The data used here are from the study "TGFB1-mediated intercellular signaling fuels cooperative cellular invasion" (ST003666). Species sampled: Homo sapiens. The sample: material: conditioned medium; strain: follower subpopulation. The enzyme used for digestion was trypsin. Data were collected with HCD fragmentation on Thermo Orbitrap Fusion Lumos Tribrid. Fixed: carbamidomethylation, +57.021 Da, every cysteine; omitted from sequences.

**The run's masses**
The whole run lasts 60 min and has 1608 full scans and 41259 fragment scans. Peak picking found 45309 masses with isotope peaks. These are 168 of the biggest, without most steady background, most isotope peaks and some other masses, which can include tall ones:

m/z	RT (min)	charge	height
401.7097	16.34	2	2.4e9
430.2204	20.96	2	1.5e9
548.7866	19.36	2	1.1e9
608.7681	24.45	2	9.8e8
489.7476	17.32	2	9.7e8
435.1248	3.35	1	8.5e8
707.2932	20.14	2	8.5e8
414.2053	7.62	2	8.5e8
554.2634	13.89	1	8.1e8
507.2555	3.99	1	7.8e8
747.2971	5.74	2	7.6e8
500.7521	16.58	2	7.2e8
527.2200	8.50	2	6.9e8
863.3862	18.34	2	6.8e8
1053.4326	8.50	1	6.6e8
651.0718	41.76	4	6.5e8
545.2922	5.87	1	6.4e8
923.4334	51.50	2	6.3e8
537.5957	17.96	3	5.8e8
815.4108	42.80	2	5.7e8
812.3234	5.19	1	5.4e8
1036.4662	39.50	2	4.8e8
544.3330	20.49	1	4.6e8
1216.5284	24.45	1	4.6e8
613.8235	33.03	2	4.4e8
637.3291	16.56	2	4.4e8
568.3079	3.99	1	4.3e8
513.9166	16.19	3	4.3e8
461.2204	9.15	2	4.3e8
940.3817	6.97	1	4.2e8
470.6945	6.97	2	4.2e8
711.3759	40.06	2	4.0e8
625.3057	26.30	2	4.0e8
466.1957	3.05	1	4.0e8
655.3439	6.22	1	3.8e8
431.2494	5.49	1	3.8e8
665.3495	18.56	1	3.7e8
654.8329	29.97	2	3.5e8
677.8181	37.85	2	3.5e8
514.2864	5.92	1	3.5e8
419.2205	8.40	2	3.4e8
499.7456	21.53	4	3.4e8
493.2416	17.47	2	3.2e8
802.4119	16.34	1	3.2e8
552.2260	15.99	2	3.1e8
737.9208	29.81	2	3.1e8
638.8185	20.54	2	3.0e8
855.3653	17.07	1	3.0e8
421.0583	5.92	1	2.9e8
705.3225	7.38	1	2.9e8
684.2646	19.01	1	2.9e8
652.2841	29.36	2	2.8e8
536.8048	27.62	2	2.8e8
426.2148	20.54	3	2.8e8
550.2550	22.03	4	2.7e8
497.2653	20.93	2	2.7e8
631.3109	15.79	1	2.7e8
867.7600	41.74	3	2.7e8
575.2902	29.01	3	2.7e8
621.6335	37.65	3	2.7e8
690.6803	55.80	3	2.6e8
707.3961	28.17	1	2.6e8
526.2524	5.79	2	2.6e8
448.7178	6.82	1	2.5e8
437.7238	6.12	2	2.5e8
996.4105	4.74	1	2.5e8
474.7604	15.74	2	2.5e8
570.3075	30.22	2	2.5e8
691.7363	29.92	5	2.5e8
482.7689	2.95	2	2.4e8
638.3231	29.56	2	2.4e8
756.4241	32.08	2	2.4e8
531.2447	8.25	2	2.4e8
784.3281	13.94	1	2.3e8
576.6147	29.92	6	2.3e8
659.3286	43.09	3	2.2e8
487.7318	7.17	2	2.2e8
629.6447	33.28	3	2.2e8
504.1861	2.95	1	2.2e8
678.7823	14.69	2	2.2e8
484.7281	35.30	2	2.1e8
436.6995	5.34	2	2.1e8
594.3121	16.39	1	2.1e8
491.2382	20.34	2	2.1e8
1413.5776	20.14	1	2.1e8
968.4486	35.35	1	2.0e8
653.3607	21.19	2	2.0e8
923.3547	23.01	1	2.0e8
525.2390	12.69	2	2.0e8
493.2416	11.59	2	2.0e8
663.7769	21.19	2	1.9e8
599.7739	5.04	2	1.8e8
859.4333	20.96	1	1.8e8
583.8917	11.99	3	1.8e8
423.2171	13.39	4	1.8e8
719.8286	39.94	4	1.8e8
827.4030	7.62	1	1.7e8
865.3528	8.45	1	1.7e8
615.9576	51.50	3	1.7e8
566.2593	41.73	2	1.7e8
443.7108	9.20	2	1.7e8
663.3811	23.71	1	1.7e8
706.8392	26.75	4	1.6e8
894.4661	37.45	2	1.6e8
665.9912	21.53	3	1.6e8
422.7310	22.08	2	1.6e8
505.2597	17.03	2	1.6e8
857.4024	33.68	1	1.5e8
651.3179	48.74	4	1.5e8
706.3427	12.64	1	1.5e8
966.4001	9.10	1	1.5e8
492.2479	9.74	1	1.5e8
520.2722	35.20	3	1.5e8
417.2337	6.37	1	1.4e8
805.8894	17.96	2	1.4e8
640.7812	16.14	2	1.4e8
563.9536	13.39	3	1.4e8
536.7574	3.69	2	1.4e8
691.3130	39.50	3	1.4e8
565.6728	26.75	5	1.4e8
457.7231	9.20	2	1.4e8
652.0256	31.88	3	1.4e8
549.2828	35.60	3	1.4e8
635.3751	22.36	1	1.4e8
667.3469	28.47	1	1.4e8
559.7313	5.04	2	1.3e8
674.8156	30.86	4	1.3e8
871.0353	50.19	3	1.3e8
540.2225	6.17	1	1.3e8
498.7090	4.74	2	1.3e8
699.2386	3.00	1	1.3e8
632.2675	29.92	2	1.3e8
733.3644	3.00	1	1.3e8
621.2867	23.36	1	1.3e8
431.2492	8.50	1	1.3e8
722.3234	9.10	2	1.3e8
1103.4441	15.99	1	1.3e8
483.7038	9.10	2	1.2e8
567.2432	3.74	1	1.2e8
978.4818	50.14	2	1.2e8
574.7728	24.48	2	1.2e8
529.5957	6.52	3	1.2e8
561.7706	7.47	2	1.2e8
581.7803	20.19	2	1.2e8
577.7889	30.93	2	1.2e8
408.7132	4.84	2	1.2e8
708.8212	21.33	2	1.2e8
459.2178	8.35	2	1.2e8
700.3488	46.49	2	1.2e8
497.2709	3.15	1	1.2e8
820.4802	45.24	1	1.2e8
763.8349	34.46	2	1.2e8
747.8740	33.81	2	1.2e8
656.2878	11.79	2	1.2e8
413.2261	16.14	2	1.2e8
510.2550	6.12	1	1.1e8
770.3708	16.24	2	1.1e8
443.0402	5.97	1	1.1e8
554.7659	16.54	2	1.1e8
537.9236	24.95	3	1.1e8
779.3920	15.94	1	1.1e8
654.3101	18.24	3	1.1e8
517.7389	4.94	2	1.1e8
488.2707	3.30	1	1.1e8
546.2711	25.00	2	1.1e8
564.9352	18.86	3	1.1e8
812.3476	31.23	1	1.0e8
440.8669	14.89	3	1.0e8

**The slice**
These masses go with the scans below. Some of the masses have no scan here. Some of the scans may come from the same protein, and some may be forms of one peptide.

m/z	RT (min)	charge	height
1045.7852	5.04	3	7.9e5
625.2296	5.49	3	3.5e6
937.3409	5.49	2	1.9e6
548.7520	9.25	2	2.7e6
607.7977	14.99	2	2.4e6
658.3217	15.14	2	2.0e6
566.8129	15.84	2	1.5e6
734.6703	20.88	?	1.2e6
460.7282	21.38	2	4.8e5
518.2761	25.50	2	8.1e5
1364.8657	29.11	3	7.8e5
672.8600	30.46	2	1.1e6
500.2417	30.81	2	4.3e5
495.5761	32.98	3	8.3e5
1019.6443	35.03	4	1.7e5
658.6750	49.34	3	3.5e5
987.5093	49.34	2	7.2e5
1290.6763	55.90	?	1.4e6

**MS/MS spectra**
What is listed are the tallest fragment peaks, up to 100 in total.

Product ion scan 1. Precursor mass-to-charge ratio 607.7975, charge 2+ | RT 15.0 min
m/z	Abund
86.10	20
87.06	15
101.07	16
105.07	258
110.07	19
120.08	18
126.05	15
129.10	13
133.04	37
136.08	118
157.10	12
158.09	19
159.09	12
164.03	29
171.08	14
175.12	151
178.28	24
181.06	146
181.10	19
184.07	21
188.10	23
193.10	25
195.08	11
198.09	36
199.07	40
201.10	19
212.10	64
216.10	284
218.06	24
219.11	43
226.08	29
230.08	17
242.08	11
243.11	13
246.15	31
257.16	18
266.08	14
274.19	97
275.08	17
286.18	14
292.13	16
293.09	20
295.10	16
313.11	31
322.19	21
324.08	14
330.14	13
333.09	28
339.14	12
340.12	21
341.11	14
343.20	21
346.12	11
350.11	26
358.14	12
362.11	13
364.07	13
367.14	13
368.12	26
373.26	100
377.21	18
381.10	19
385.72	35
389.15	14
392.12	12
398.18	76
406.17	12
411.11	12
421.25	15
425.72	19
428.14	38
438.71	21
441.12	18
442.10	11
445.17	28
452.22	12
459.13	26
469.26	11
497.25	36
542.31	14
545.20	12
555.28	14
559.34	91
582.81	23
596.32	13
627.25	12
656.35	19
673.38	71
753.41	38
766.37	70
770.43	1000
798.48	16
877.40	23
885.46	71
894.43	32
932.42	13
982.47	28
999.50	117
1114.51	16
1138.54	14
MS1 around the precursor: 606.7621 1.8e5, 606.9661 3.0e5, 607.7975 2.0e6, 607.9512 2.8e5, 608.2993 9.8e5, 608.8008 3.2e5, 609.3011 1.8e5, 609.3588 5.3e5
Assignment: SQNDPNWVVR
How sure: very strong, 99%
Runners-up: none close
From: Thrombospondin-1 (THBS1, P07996)
Assignments: 87.06 -> imm. N, 101.07 -> imm. Q, 158.09 -> y1-NH3+, 159.09 -> imm. W, 175.12 -> y1+, 188.10 -> a2+, 198.09 -> b2-H2O+, 199.07 -> b2-NH3+, 212.10 -> PN internal, 216.10 -> b2+, 230.08 -> ND internal, 243.11 -> QN internal, 257.16 -> y2-NH3+, 274.19 -> y2+, 313.11 -> b3-NH3+, 330.14 -> b3+, 358.14 -> QND internal, 373.26 -> y3+, 377.21 -> y6-NH3++, 385.72 -> y6++, 398.18 -> PNW internal, 428.14 -> b4-NH3+, 445.17 -> b4+, 497.25 -> PNWV internal, 542.31 -> y4-NH3+, 555.28 -> y9-H2O++, 559.34 -> y4+, 596.32 -> PNWVV internal, 656.35 -> y5-NH3+, 673.38 -> y5+, 753.41 -> y6-NH3+, 770.43 -> y6+, 885.46 -> y7+, 982.47 -> y8-NH3+, 999.50 -> y8+

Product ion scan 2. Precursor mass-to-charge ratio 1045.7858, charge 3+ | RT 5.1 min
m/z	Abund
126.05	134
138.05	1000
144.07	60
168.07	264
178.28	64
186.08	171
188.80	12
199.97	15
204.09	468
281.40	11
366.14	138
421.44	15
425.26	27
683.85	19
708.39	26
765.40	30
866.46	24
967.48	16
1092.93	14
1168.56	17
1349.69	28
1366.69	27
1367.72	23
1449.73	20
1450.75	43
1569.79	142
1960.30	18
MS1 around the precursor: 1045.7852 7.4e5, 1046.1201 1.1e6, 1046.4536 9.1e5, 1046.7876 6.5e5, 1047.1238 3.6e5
Assignment: VVNSTTGPGEHLR plus an N-glycan near 1769 Da; its composition is open
How sure: strong, 90%
Runners-up: none close
From: Thrombospondin-1 (THBS1, P07996)
Assignments: 138.05 -> oxonium HexNAc fragment, 144.07 -> oxonium HexNAc fragment, 168.07 -> oxonium HexNAc-2H2O, 186.08 -> oxonium HexNAc-H2O, 204.09 -> oxonium HexNAc, 366.14 -> oxonium HexHexNAc, 425.26 -> y3+, 683.85 -> Y0++, 708.39 -> y6+, 765.40 -> y7+, 866.46 -> y8+, 967.48 -> y9+, 1168.56 -> y11+, 1366.69 -> Y0+, 1569.79 -> Y1+

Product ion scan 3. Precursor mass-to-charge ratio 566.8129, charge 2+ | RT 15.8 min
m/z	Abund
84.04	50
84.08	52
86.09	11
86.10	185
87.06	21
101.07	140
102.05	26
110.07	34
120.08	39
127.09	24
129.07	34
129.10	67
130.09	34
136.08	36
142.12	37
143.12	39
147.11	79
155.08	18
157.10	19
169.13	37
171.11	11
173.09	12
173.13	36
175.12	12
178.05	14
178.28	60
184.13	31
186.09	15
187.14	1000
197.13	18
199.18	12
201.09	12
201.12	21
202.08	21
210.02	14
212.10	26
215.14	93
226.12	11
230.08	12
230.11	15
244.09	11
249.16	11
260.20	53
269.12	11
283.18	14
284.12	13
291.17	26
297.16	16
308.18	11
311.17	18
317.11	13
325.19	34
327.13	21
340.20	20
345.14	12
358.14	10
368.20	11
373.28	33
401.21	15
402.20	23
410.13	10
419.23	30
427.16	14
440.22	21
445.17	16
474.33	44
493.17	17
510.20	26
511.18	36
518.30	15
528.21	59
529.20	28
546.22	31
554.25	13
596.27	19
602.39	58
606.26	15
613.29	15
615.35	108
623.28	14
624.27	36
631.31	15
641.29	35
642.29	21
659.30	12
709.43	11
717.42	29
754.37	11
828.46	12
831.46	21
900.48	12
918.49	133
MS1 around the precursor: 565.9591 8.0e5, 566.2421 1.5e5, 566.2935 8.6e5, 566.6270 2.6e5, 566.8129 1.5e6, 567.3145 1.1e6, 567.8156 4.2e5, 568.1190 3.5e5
Assignment: TISNDGATILK
How sure: very strong, 99%
Runners-up: none close
From: T-complex protein 1 subunit eta (CCT7, Q99832)
Assignments: 84.08 -> imm. K-NH3, 86.10 -> imm. L/I, 87.06 -> imm. N, 101.07 -> GA-CO internal, 129.07 -> GA internal, 129.10 -> y1-H2O+, 130.09 -> y1-NH3+, 147.11 -> y1+, 155.08 -> AT-H2O internal, 173.09 -> AT internal, 173.13 -> IS-CO internal, 187.14 -> a2+, 197.13 -> b2-H2O+, 201.12 -> IS internal, 202.08 -> SN internal, 212.10 -> GAT-H2O internal, 215.14 -> b2+, 230.08 -> ND internal, 230.11 -> GAT internal, 244.09 -> DGA internal, 260.20 -> y2+, 317.11 -> SND internal, 345.14 -> DGAT internal, 358.14 -> NDGA internal, 373.28 -> y3+, 474.33 -> y4+, 602.39 -> y6+, 631.31 -> a7+, 641.29 -> b7-H2O+, 659.30 -> b7+, 717.42 -> y7+, 831.46 -> y8+, 900.48 -> y9-H2O+, 918.49 -> y9+

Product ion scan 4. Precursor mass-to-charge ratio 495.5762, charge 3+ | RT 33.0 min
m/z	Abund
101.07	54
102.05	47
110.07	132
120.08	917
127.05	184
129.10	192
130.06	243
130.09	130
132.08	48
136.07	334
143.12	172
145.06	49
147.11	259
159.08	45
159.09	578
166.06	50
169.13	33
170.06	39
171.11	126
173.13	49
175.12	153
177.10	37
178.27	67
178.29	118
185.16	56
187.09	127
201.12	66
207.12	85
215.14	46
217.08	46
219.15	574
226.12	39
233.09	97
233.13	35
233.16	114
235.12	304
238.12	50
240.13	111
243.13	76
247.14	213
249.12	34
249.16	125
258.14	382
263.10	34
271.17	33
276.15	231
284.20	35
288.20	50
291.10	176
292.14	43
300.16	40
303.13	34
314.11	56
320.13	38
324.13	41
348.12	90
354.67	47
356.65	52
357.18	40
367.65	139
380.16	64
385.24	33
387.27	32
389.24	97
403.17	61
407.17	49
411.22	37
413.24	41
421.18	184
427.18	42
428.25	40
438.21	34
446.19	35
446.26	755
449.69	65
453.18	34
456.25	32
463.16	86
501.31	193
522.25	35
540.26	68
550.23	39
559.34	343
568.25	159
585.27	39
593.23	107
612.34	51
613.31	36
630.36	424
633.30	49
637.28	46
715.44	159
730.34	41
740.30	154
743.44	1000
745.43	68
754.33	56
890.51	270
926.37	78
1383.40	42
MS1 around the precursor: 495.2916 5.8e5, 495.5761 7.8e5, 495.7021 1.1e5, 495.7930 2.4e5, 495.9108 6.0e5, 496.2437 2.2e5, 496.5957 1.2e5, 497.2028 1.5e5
Assignment: GDPHGEFWLGLEK
How sure: very strong, 99%
Runners-up: none close
From: Angiopoietin-related protein 4 (ANGPTL4, Q9BY76)
Assignments: 102.05 -> imm. E, 110.07 -> imm. H, 120.08 -> imm. F, 129.10 -> y1-H2O+, 130.09 -> y1-NH3+, 145.06 -> a2+, 147.11 -> y1+, 159.09 -> imm. W, 258.14 -> y2-H2O+, 271.17 -> y5-H2O++, 276.15 -> y2+, 284.20 -> LGL internal, 300.16 -> GLE internal, 324.13 -> HGE internal, 389.24 -> y3+, 407.17 -> b4+, 413.24 -> LGLE internal, 421.18 -> PHGE internal, 428.25 -> y4-H2O+, 446.26 -> y4+, 559.34 -> y5+, 568.25 -> PHGEF internal, 593.23 -> b6+, 740.30 -> b7+, 745.43 -> y6+, 754.33 -> PHGEFW internal, 926.37 -> b8+

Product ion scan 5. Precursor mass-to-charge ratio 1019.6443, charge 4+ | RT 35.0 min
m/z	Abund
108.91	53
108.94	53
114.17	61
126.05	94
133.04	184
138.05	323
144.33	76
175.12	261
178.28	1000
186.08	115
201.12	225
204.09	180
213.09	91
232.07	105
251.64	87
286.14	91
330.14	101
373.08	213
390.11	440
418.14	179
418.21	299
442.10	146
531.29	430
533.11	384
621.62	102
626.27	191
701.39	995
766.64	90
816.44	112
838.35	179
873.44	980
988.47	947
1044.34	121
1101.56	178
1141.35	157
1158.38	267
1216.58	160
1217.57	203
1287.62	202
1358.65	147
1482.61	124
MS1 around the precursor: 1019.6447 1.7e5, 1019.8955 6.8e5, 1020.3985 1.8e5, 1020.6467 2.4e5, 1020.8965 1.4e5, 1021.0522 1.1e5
Assignment: CDN(-nh3)CPYNHNPDQADTDNNGEGDACAADIDGDGILNER
How sure: very weak, 20%
Runners-up: CDNCPYN(-nh3)HNPDQADTDNNGEGDACAADIDGDGILNER, very weak, 15%
From: Thrombospondin-1 (THBS1, P07996), if the peptide is right
Assignments (first sequence): 133.04 -> a1+, 175.12 -> y1+, 213.09 -> PD internal, 232.07 -> AC internal, 373.08 -> b3+, 418.14 -> DACA internal, 418.21 -> y3+, 531.29 -> y4+, 533.11 -> b4+, 626.27 -> PYNHN internal, 701.39 -> y6+, 873.44 -> y8+, 988.47 -> y9+, 1044.34 -> b8+, 1101.56 -> y10+, 1141.35 -> b9-NH3+, 1158.38 -> b9+, 1216.58 -> y11+, 1287.62 -> y12+, 1358.65 -> y13+

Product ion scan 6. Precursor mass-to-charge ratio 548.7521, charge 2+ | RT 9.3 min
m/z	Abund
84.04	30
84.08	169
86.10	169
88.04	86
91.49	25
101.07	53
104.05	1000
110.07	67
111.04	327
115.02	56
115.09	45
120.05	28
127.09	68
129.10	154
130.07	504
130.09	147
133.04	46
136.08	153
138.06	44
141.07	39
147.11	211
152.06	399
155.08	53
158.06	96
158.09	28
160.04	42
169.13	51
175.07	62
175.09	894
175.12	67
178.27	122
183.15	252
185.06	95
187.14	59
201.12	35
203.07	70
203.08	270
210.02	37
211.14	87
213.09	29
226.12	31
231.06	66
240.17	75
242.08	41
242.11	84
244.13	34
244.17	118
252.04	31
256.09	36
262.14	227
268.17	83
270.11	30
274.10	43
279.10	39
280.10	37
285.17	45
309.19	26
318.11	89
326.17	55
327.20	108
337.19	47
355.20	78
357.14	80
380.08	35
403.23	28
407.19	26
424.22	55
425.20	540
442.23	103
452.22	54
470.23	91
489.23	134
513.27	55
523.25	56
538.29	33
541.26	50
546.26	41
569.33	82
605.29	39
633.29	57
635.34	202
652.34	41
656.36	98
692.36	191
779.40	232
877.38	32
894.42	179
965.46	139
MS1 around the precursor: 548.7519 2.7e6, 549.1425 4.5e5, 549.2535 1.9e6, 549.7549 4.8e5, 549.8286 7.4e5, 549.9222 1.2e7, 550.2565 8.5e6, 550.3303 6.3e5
Assignment: MADSGPIYDK
How sure: very strong, 99%
Runners-up: none close
From: Thrombospondin-1 (THBS1, P07996)
Assignments: 84.08 -> imm. K-NH3, 86.10 -> imm. L/I, 88.04 -> imm. D, 104.05 -> imm. M, 127.09 -> GP-CO internal, 129.10 -> y1-H2O+, 130.09 -> y1-NH3+, 136.08 -> imm. Y, 147.11 -> y1+, 155.08 -> GP internal, 175.07 -> DS-CO internal, 175.09 -> a2+, 183.15 -> PI-CO internal, 185.06 -> DS-H2O internal, 203.07 -> DS internal, 203.08 -> b2+, 211.14 -> PI internal, 242.11 -> SGP internal, 244.13 -> y2-H2O+, 262.14 -> y2+, 268.17 -> GPI internal, 279.10 -> YD internal, 318.11 -> b3+, 355.20 -> SGPI internal, 357.14 -> DSGP internal, 407.19 -> y3-H2O+, 425.20 -> y3+, 489.23 -> PIYD internal, 538.29 -> y4+, 635.34 -> y5+, 692.36 -> y6+, 779.40 -> y7+, 894.42 -> y8+, 965.46 -> y9+

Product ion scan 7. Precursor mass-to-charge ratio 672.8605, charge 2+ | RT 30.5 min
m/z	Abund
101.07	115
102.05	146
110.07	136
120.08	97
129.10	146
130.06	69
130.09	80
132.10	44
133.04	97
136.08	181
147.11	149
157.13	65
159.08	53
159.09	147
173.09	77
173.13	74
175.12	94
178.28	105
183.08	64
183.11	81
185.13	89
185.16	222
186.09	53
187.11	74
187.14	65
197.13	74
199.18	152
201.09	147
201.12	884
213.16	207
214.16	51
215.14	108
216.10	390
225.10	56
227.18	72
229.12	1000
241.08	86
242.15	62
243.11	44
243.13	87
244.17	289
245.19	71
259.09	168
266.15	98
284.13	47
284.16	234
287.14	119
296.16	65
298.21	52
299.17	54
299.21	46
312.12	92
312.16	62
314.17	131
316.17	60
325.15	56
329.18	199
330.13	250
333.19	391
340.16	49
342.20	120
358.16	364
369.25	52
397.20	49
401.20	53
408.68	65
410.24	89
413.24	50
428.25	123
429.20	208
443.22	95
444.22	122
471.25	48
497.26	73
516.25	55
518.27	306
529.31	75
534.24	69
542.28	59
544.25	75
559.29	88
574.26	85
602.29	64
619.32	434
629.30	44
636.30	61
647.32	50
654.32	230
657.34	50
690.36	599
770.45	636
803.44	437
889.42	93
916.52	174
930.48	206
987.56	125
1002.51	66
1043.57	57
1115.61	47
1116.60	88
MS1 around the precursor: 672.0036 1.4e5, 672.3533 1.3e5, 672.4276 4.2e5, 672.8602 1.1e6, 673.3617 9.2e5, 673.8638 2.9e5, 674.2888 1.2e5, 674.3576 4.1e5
Assignment: VEEALLATGQWK
How sure: very strong, 99%
Runners-up: none close
From: Thrombospondin-1 (THBS1, P07996)
Assignments: 101.07 -> imm. Q, 102.05 -> imm. E, 129.10 -> y1-H2O+, 130.09 -> y1-NH3+, 147.11 -> y1+, 159.09 -> imm. W, 201.12 -> a2+, 229.12 -> b2+, 287.14 -> TGQ internal, 296.16 -> EAL-H2O internal, 298.21 -> ALL internal, 312.12 -> EEA-H2O internal, 314.17 -> EAL internal, 316.17 -> y2-NH3+, 330.13 -> EEA internal, 333.19 -> y2+, 358.16 -> b3+, 401.20 -> a4+, 429.20 -> b4+, 444.22 -> y3-NH3+, 518.27 -> y4+, 542.28 -> b5+, 602.29 -> y5-NH3+, 619.32 -> y5+, 690.36 -> y6+, 803.44 -> y7+, 916.52 -> y8+, 987.56 -> y9+, 1116.60 -> y10+

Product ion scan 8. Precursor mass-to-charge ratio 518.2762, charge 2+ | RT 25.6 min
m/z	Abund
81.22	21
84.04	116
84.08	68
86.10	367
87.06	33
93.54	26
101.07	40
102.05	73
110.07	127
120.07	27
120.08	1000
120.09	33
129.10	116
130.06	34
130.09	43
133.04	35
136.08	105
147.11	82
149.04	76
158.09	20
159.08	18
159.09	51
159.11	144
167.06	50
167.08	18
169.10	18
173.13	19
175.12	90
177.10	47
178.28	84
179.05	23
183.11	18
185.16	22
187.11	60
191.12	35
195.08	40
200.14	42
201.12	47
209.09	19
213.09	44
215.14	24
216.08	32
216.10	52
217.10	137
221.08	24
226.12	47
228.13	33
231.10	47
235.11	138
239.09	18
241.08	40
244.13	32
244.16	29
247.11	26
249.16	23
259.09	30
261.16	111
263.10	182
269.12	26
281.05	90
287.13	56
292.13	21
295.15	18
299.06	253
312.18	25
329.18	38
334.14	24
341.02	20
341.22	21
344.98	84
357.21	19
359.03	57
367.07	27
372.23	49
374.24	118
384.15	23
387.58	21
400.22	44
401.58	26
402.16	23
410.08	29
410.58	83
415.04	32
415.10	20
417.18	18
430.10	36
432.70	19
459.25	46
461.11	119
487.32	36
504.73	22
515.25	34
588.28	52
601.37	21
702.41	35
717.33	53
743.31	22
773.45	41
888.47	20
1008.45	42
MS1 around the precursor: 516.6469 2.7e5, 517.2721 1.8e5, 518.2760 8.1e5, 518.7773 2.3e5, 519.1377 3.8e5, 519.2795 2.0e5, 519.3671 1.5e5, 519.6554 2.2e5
Assignment: FDATNILNK
How sure: very strong, 99%
Runners-up: none close
From: T-complex protein 1 subunit eta (CCT7, Q99832)
Assignments: 84.08 -> imm. K-NH3, 86.10 -> imm. L/I, 87.06 -> imm. N, 120.08 -> imm. F, 129.10 -> y1-H2O+, 130.09 -> y1-NH3+, 147.11 -> y1+, 235.11 -> a2+, 244.13 -> y2-NH3+, 244.16 -> y4++, 261.16 -> y2+, 263.10 -> b2+, 269.12 -> ATN-H2O internal, 287.13 -> ATN internal, 329.18 -> TNI internal, 334.14 -> b3+, 341.22 -> NIL internal, 357.21 -> y3-NH3+, 374.24 -> y3+, 400.22 -> ATNI internal, 402.16 -> DATN internal, 417.18 -> b4-H2O+, 487.32 -> y4+, 601.37 -> y5+, 702.41 -> y6+, 773.45 -> y7+, 888.47 -> y8+

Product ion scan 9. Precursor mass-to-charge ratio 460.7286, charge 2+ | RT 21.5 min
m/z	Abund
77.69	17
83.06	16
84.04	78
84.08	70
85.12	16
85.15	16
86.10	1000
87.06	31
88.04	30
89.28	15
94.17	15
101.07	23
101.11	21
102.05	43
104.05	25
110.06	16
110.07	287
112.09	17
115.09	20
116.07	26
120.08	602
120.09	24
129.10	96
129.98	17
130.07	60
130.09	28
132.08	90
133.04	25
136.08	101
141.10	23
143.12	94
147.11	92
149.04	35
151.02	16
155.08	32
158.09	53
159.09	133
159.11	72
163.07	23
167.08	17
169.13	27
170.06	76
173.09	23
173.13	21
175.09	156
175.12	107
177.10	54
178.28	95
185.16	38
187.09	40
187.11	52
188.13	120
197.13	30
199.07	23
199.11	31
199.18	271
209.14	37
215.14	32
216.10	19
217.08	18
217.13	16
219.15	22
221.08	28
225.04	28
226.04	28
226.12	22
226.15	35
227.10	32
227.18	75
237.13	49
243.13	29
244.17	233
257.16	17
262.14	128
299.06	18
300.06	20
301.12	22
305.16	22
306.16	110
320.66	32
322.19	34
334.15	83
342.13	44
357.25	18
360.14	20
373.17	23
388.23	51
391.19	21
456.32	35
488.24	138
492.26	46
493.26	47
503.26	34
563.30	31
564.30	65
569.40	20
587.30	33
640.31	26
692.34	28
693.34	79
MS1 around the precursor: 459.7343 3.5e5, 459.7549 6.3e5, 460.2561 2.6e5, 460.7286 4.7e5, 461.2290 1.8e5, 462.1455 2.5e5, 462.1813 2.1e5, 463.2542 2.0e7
Assignment: FWVPEDK
How sure: moderate, 75%
Runners-up: none close
From: Eukaryotic translation initiation factor 3 subunit B (EIF3B, P55884), if the peptide is right
Assignments: 84.04 -> imm. E-H2O, 84.08 -> imm. K-NH3, 88.04 -> imm. D, 101.11 -> imm. K, 102.05 -> imm. E, 120.08 -> imm. F, 129.10 -> y1-H2O+, 130.09 -> y1-NH3+, 147.11 -> y1+, 159.09 -> imm. W, 262.14 -> y2+, 306.16 -> a2+, 334.15 -> b2+, 342.13 -> PED internal, 373.17 -> y3-H2O+, 391.19 -> y3+, 488.24 -> y4+, 587.30 -> y5+

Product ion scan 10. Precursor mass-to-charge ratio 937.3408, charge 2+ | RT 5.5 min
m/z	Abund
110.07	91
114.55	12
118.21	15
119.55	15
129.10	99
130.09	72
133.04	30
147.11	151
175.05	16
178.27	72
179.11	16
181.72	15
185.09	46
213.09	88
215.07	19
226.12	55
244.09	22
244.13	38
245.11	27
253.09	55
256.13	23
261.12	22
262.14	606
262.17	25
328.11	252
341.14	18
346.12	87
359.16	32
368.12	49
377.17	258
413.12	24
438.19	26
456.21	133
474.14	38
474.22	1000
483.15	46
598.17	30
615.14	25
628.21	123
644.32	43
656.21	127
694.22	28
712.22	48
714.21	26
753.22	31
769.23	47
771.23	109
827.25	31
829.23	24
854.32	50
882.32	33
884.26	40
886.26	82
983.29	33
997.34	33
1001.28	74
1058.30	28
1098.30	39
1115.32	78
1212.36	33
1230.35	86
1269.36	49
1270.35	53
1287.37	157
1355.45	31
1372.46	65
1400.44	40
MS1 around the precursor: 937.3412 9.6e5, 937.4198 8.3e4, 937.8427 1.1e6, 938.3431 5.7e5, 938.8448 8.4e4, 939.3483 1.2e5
Assignment: GDACDHDDDNDGIPDDK
How sure: very strong, 99%
Runners-up: none close
From: Thrombospondin-1 (THBS1, P07996)
Assignments: 110.07 -> imm. H, 129.10 -> y1-H2O+, 130.09 -> y1-NH3+, 133.04 -> imm. C(cam), 147.11 -> y1+, 185.09 -> PD-CO internal, 213.09 -> PD internal, 244.09 -> b3+, 244.13 -> y2-H2O+, 245.11 -> y2-NH3+, 253.09 -> DH internal, 262.14 -> y2+, 328.11 -> PDD internal, 359.16 -> y3-H2O+, 368.12 -> DHD internal, 377.17 -> y3+, 413.12 -> CDH internal, 456.21 -> y4-H2O+, 474.22 -> y4+, 483.15 -> DHDD internal, 628.21 -> a6+, 644.32 -> y6+, 656.21 -> b6+, 753.22 -> b7-H2O+, 771.23 -> b7+, 886.26 -> b8+, 983.29 -> b9-H2O+, 1001.28 -> b9+, 1098.30 -> b10-NH3+, 1115.32 -> b10+, 1212.36 -> b11-H2O+, 1230.35 -> b11+, 1269.36 -> b12-H2O+, 1270.35 -> b12-NH3+, 1287.37 -> b12+, 1372.46 -> a13+, 1400.44 -> b13+

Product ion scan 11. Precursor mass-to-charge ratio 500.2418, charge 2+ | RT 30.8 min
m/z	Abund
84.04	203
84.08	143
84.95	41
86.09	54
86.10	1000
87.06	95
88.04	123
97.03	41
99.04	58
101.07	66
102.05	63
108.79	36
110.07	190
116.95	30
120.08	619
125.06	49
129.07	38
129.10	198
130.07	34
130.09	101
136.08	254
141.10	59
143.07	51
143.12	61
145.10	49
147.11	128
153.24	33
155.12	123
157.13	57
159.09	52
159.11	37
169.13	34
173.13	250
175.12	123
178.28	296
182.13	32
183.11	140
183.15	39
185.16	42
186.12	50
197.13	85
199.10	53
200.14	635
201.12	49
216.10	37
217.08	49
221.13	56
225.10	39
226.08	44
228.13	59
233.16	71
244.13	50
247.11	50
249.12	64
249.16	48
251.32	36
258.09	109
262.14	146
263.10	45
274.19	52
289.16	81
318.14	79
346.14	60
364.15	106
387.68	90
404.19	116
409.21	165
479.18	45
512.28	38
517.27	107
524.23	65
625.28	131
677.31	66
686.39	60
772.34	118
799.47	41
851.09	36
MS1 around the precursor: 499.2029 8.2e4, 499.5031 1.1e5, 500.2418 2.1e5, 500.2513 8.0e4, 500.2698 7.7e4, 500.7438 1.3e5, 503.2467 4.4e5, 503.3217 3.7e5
Assignment: NLFTDFDK
How sure: strong, 90%
Runners-up: none close
From: Eukaryotic translation initiation factor 3 subunit B (EIF3B, P55884)
Assignments: 84.08 -> imm. K-NH3, 86.10 -> imm. L/I, 87.06 -> a1+, 88.04 -> imm. D, 120.08 -> imm. F, 129.10 -> y1-H2O+, 130.09 -> y1-NH3+, 147.11 -> y1+, 200.14 -> a2+, 217.08 -> TD internal, 221.13 -> FT-CO internal, 228.13 -> b2+, 244.13 -> y2-H2O+, 249.12 -> FT internal, 262.14 -> y2+, 263.10 -> DF internal, 346.14 -> FTD-H2O internal, 364.15 -> FTD internal, 409.21 -> y3+, 479.18 -> TDFD internal, 524.23 -> y4+, 625.28 -> y5+, 772.34 -> y6+

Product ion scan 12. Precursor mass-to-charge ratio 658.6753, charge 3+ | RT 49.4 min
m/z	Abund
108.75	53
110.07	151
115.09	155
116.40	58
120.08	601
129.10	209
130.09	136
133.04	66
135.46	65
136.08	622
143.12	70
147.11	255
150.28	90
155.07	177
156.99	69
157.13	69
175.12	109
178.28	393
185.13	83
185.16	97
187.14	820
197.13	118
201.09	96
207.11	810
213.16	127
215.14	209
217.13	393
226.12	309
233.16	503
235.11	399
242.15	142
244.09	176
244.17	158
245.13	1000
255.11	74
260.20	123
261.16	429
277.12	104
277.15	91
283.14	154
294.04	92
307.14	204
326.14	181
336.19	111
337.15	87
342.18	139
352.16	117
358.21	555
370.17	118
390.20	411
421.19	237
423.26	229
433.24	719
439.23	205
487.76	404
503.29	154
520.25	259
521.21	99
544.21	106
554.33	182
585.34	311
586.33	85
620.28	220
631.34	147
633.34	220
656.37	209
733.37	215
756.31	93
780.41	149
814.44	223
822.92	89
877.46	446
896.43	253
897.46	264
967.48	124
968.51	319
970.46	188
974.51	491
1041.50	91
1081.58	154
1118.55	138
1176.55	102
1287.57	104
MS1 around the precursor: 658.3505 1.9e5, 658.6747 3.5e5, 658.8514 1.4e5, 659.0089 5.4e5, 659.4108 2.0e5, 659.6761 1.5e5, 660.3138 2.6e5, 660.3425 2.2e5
Assignment: LFEIQPQGSPPFLVNCK
How sure: very strong, 99%
Runners-up: none close
From: Angiopoietin-related protein 4 (ANGPTL4, Q9BY76)
Assignments: 120.08 -> imm. F, 129.10 -> y1-H2O+, 130.09 -> y1-NH3+, 133.04 -> imm. C(cam), 147.11 -> y1+, 233.16 -> a2+, 261.16 -> b2+, 283.14 -> PQG internal, 307.14 -> y2+, 342.18 -> PPF internal, 358.21 -> PFL internal, 370.17 -> PQGS internal, 390.20 -> b3+, 421.19 -> y3+, 439.23 -> y7++, 487.76 -> y8++, 503.29 -> b4+, 520.25 -> y4+, 554.33 -> PPFLV internal, 631.34 -> b5+, 633.34 -> y5+, 780.41 -> y6+, 877.46 -> y7+, 974.51 -> y8+, 1118.55 -> y10+

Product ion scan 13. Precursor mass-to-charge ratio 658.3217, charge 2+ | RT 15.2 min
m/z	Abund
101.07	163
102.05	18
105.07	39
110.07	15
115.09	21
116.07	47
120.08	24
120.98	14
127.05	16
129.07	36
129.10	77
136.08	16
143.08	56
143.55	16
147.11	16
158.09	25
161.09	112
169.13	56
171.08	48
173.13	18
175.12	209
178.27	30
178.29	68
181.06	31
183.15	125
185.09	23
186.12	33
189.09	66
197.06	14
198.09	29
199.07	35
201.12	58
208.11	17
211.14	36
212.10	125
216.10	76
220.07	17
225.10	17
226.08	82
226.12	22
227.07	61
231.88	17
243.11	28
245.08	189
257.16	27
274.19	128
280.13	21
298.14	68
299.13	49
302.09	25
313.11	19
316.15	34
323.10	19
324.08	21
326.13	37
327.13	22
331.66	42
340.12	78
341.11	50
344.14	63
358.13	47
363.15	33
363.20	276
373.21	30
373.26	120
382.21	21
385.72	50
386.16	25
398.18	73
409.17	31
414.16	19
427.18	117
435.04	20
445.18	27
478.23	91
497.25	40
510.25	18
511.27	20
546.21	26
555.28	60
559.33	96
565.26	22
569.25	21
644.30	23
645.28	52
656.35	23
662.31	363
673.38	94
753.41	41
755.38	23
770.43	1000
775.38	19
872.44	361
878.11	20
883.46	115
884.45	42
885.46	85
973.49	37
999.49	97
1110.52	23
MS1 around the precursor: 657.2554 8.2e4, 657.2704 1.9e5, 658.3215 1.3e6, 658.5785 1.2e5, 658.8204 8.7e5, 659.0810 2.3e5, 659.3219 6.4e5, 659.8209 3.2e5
Compared with scan 1, the neutral mass is about 101.05 Da heavier. The peaks in common include that scan's y2+, y3+, y4+, y5+, y6+, y6++, y7+ and y8+. Shifted by that mass: that scan's b4+ to 546.21 (b5+ here).
Assignment: TSQNDPNWVVR
How sure: very strong, 99%
Runners-up: none close
From: Thrombospondin-1 (THBS1, P07996)
Assignments: 101.07 -> imm. Q, 158.09 -> y1-NH3+, 161.09 -> a2+, 171.08 -> b2-H2O+, 175.12 -> y1+, 189.09 -> b2+, 257.16 -> y2-NH3+, 274.19 -> y2+, 299.13 -> b3-H2O+, 327.13 -> NDP internal, 358.13 -> QND internal, 373.26 -> y3+, 385.72 -> y6++, 398.18 -> PNW internal, 414.16 -> b4-NH3+, 497.25 -> PNWV internal, 546.21 -> b5+, 555.28 -> y9-H2O++, 559.33 -> y4+, 656.35 -> y5-NH3+, 673.38 -> y5+, 753.41 -> y6-NH3+, 770.43 -> y6+, 885.46 -> y7+, 999.49 -> y8+, 1110.52 -> y9-NH3+

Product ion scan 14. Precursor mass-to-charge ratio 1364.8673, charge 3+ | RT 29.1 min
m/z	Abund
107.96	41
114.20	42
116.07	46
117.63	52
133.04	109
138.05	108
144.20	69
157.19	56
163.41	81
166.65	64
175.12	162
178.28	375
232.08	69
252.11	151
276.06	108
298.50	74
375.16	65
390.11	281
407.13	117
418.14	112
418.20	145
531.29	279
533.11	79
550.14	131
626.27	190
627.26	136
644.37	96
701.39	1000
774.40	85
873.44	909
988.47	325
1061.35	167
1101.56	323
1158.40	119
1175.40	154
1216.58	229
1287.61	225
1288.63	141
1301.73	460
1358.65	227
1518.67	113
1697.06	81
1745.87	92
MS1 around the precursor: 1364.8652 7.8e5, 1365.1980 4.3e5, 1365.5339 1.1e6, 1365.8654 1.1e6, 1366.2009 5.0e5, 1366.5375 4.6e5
Assignment: CDNCPYNHNPDQADTDNNGEGDACAADIDGDGILNER
How sure: strong, 90%
Runners-up: none close
From: Thrombospondin-1 (THBS1, P07996)
Assignments: 133.04 -> a1+, 175.12 -> y1+, 232.08 -> AC internal, 252.11 -> NH internal, 276.06 -> b2+, 375.16 -> PYN internal, 390.11 -> b3+, 418.14 -> DACA internal, 418.20 -> y3+, 531.29 -> y4+, 533.11 -> b4-NH3+, 550.14 -> b4+, 626.27 -> PYNHN internal, 644.37 -> y5+, 701.39 -> y6+, 873.44 -> y8+, 988.47 -> y9+, 1061.35 -> b8+, 1101.56 -> y10+, 1175.40 -> b9+, 1216.58 -> y11+, 1287.61 -> y12+, 1358.65 -> y13+, 1518.67 -> y14+

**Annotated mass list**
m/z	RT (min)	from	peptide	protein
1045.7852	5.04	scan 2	VVNSTTGPGEHLR with an N-glycan of about 1769 Da, composition not settled	THBS1
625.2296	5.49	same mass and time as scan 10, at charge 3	GDACDHDDDNDGIPDDK	THBS1
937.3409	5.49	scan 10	GDACDHDDDNDGIPDDK	THBS1
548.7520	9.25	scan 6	MADSGPIYDK	THBS1
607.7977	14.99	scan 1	SQNDPNWVVR	THBS1
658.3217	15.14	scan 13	TSQNDPNWVVR	THBS1
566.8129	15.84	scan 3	TISNDGATILK	CCT7
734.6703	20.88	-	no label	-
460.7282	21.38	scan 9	FWVPEDK (uncertain)	EIF3B, if the peptide is right
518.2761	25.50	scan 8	FDATNILNK	CCT7
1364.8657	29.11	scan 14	CDNCPYNHNPDQADTDNNGEGDACAADIDGDGILNER	THBS1
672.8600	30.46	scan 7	VEEALLATGQWK	THBS1
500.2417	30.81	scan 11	NLFTDFDK	EIF3B
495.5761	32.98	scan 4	GDPHGEFWLGLEK	ANGPTL4
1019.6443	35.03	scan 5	CDN(-nh3)CPYNHNPDQADTDNNGEGDACAADIDGDGILNER (only a guess)	THBS1, if the peptide is right
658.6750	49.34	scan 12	LFEIQPQGSPPFLVNCK	ANGPTL4
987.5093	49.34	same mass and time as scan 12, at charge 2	LFEIQPQGSPPFLVNCK	ANGPTL4
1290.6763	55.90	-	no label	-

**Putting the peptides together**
- Scans 1, 2, 6, 7, 10, 13 and 14: 7 peptides of Thrombospondin-1 (THBS1, P07996). These scans cover residues 143-154, 774-810, 891-907, 970-980, 1065-1077 and 1132-1141 of its 1170 residues. Scan 5 may belong here too.
- Scans 3 and 8: 2 peptides of T-complex protein 1 subunit eta (CCT7, Q99832). These scans cover residues 57-67 and 455-463 of its 543 residues.
- Scans 4 and 12: 2 peptides of Angiopoietin-related protein 4 (ANGPTL4, Q9BY76). These scans cover residues 201-217 and 249-261 of its 406 residues.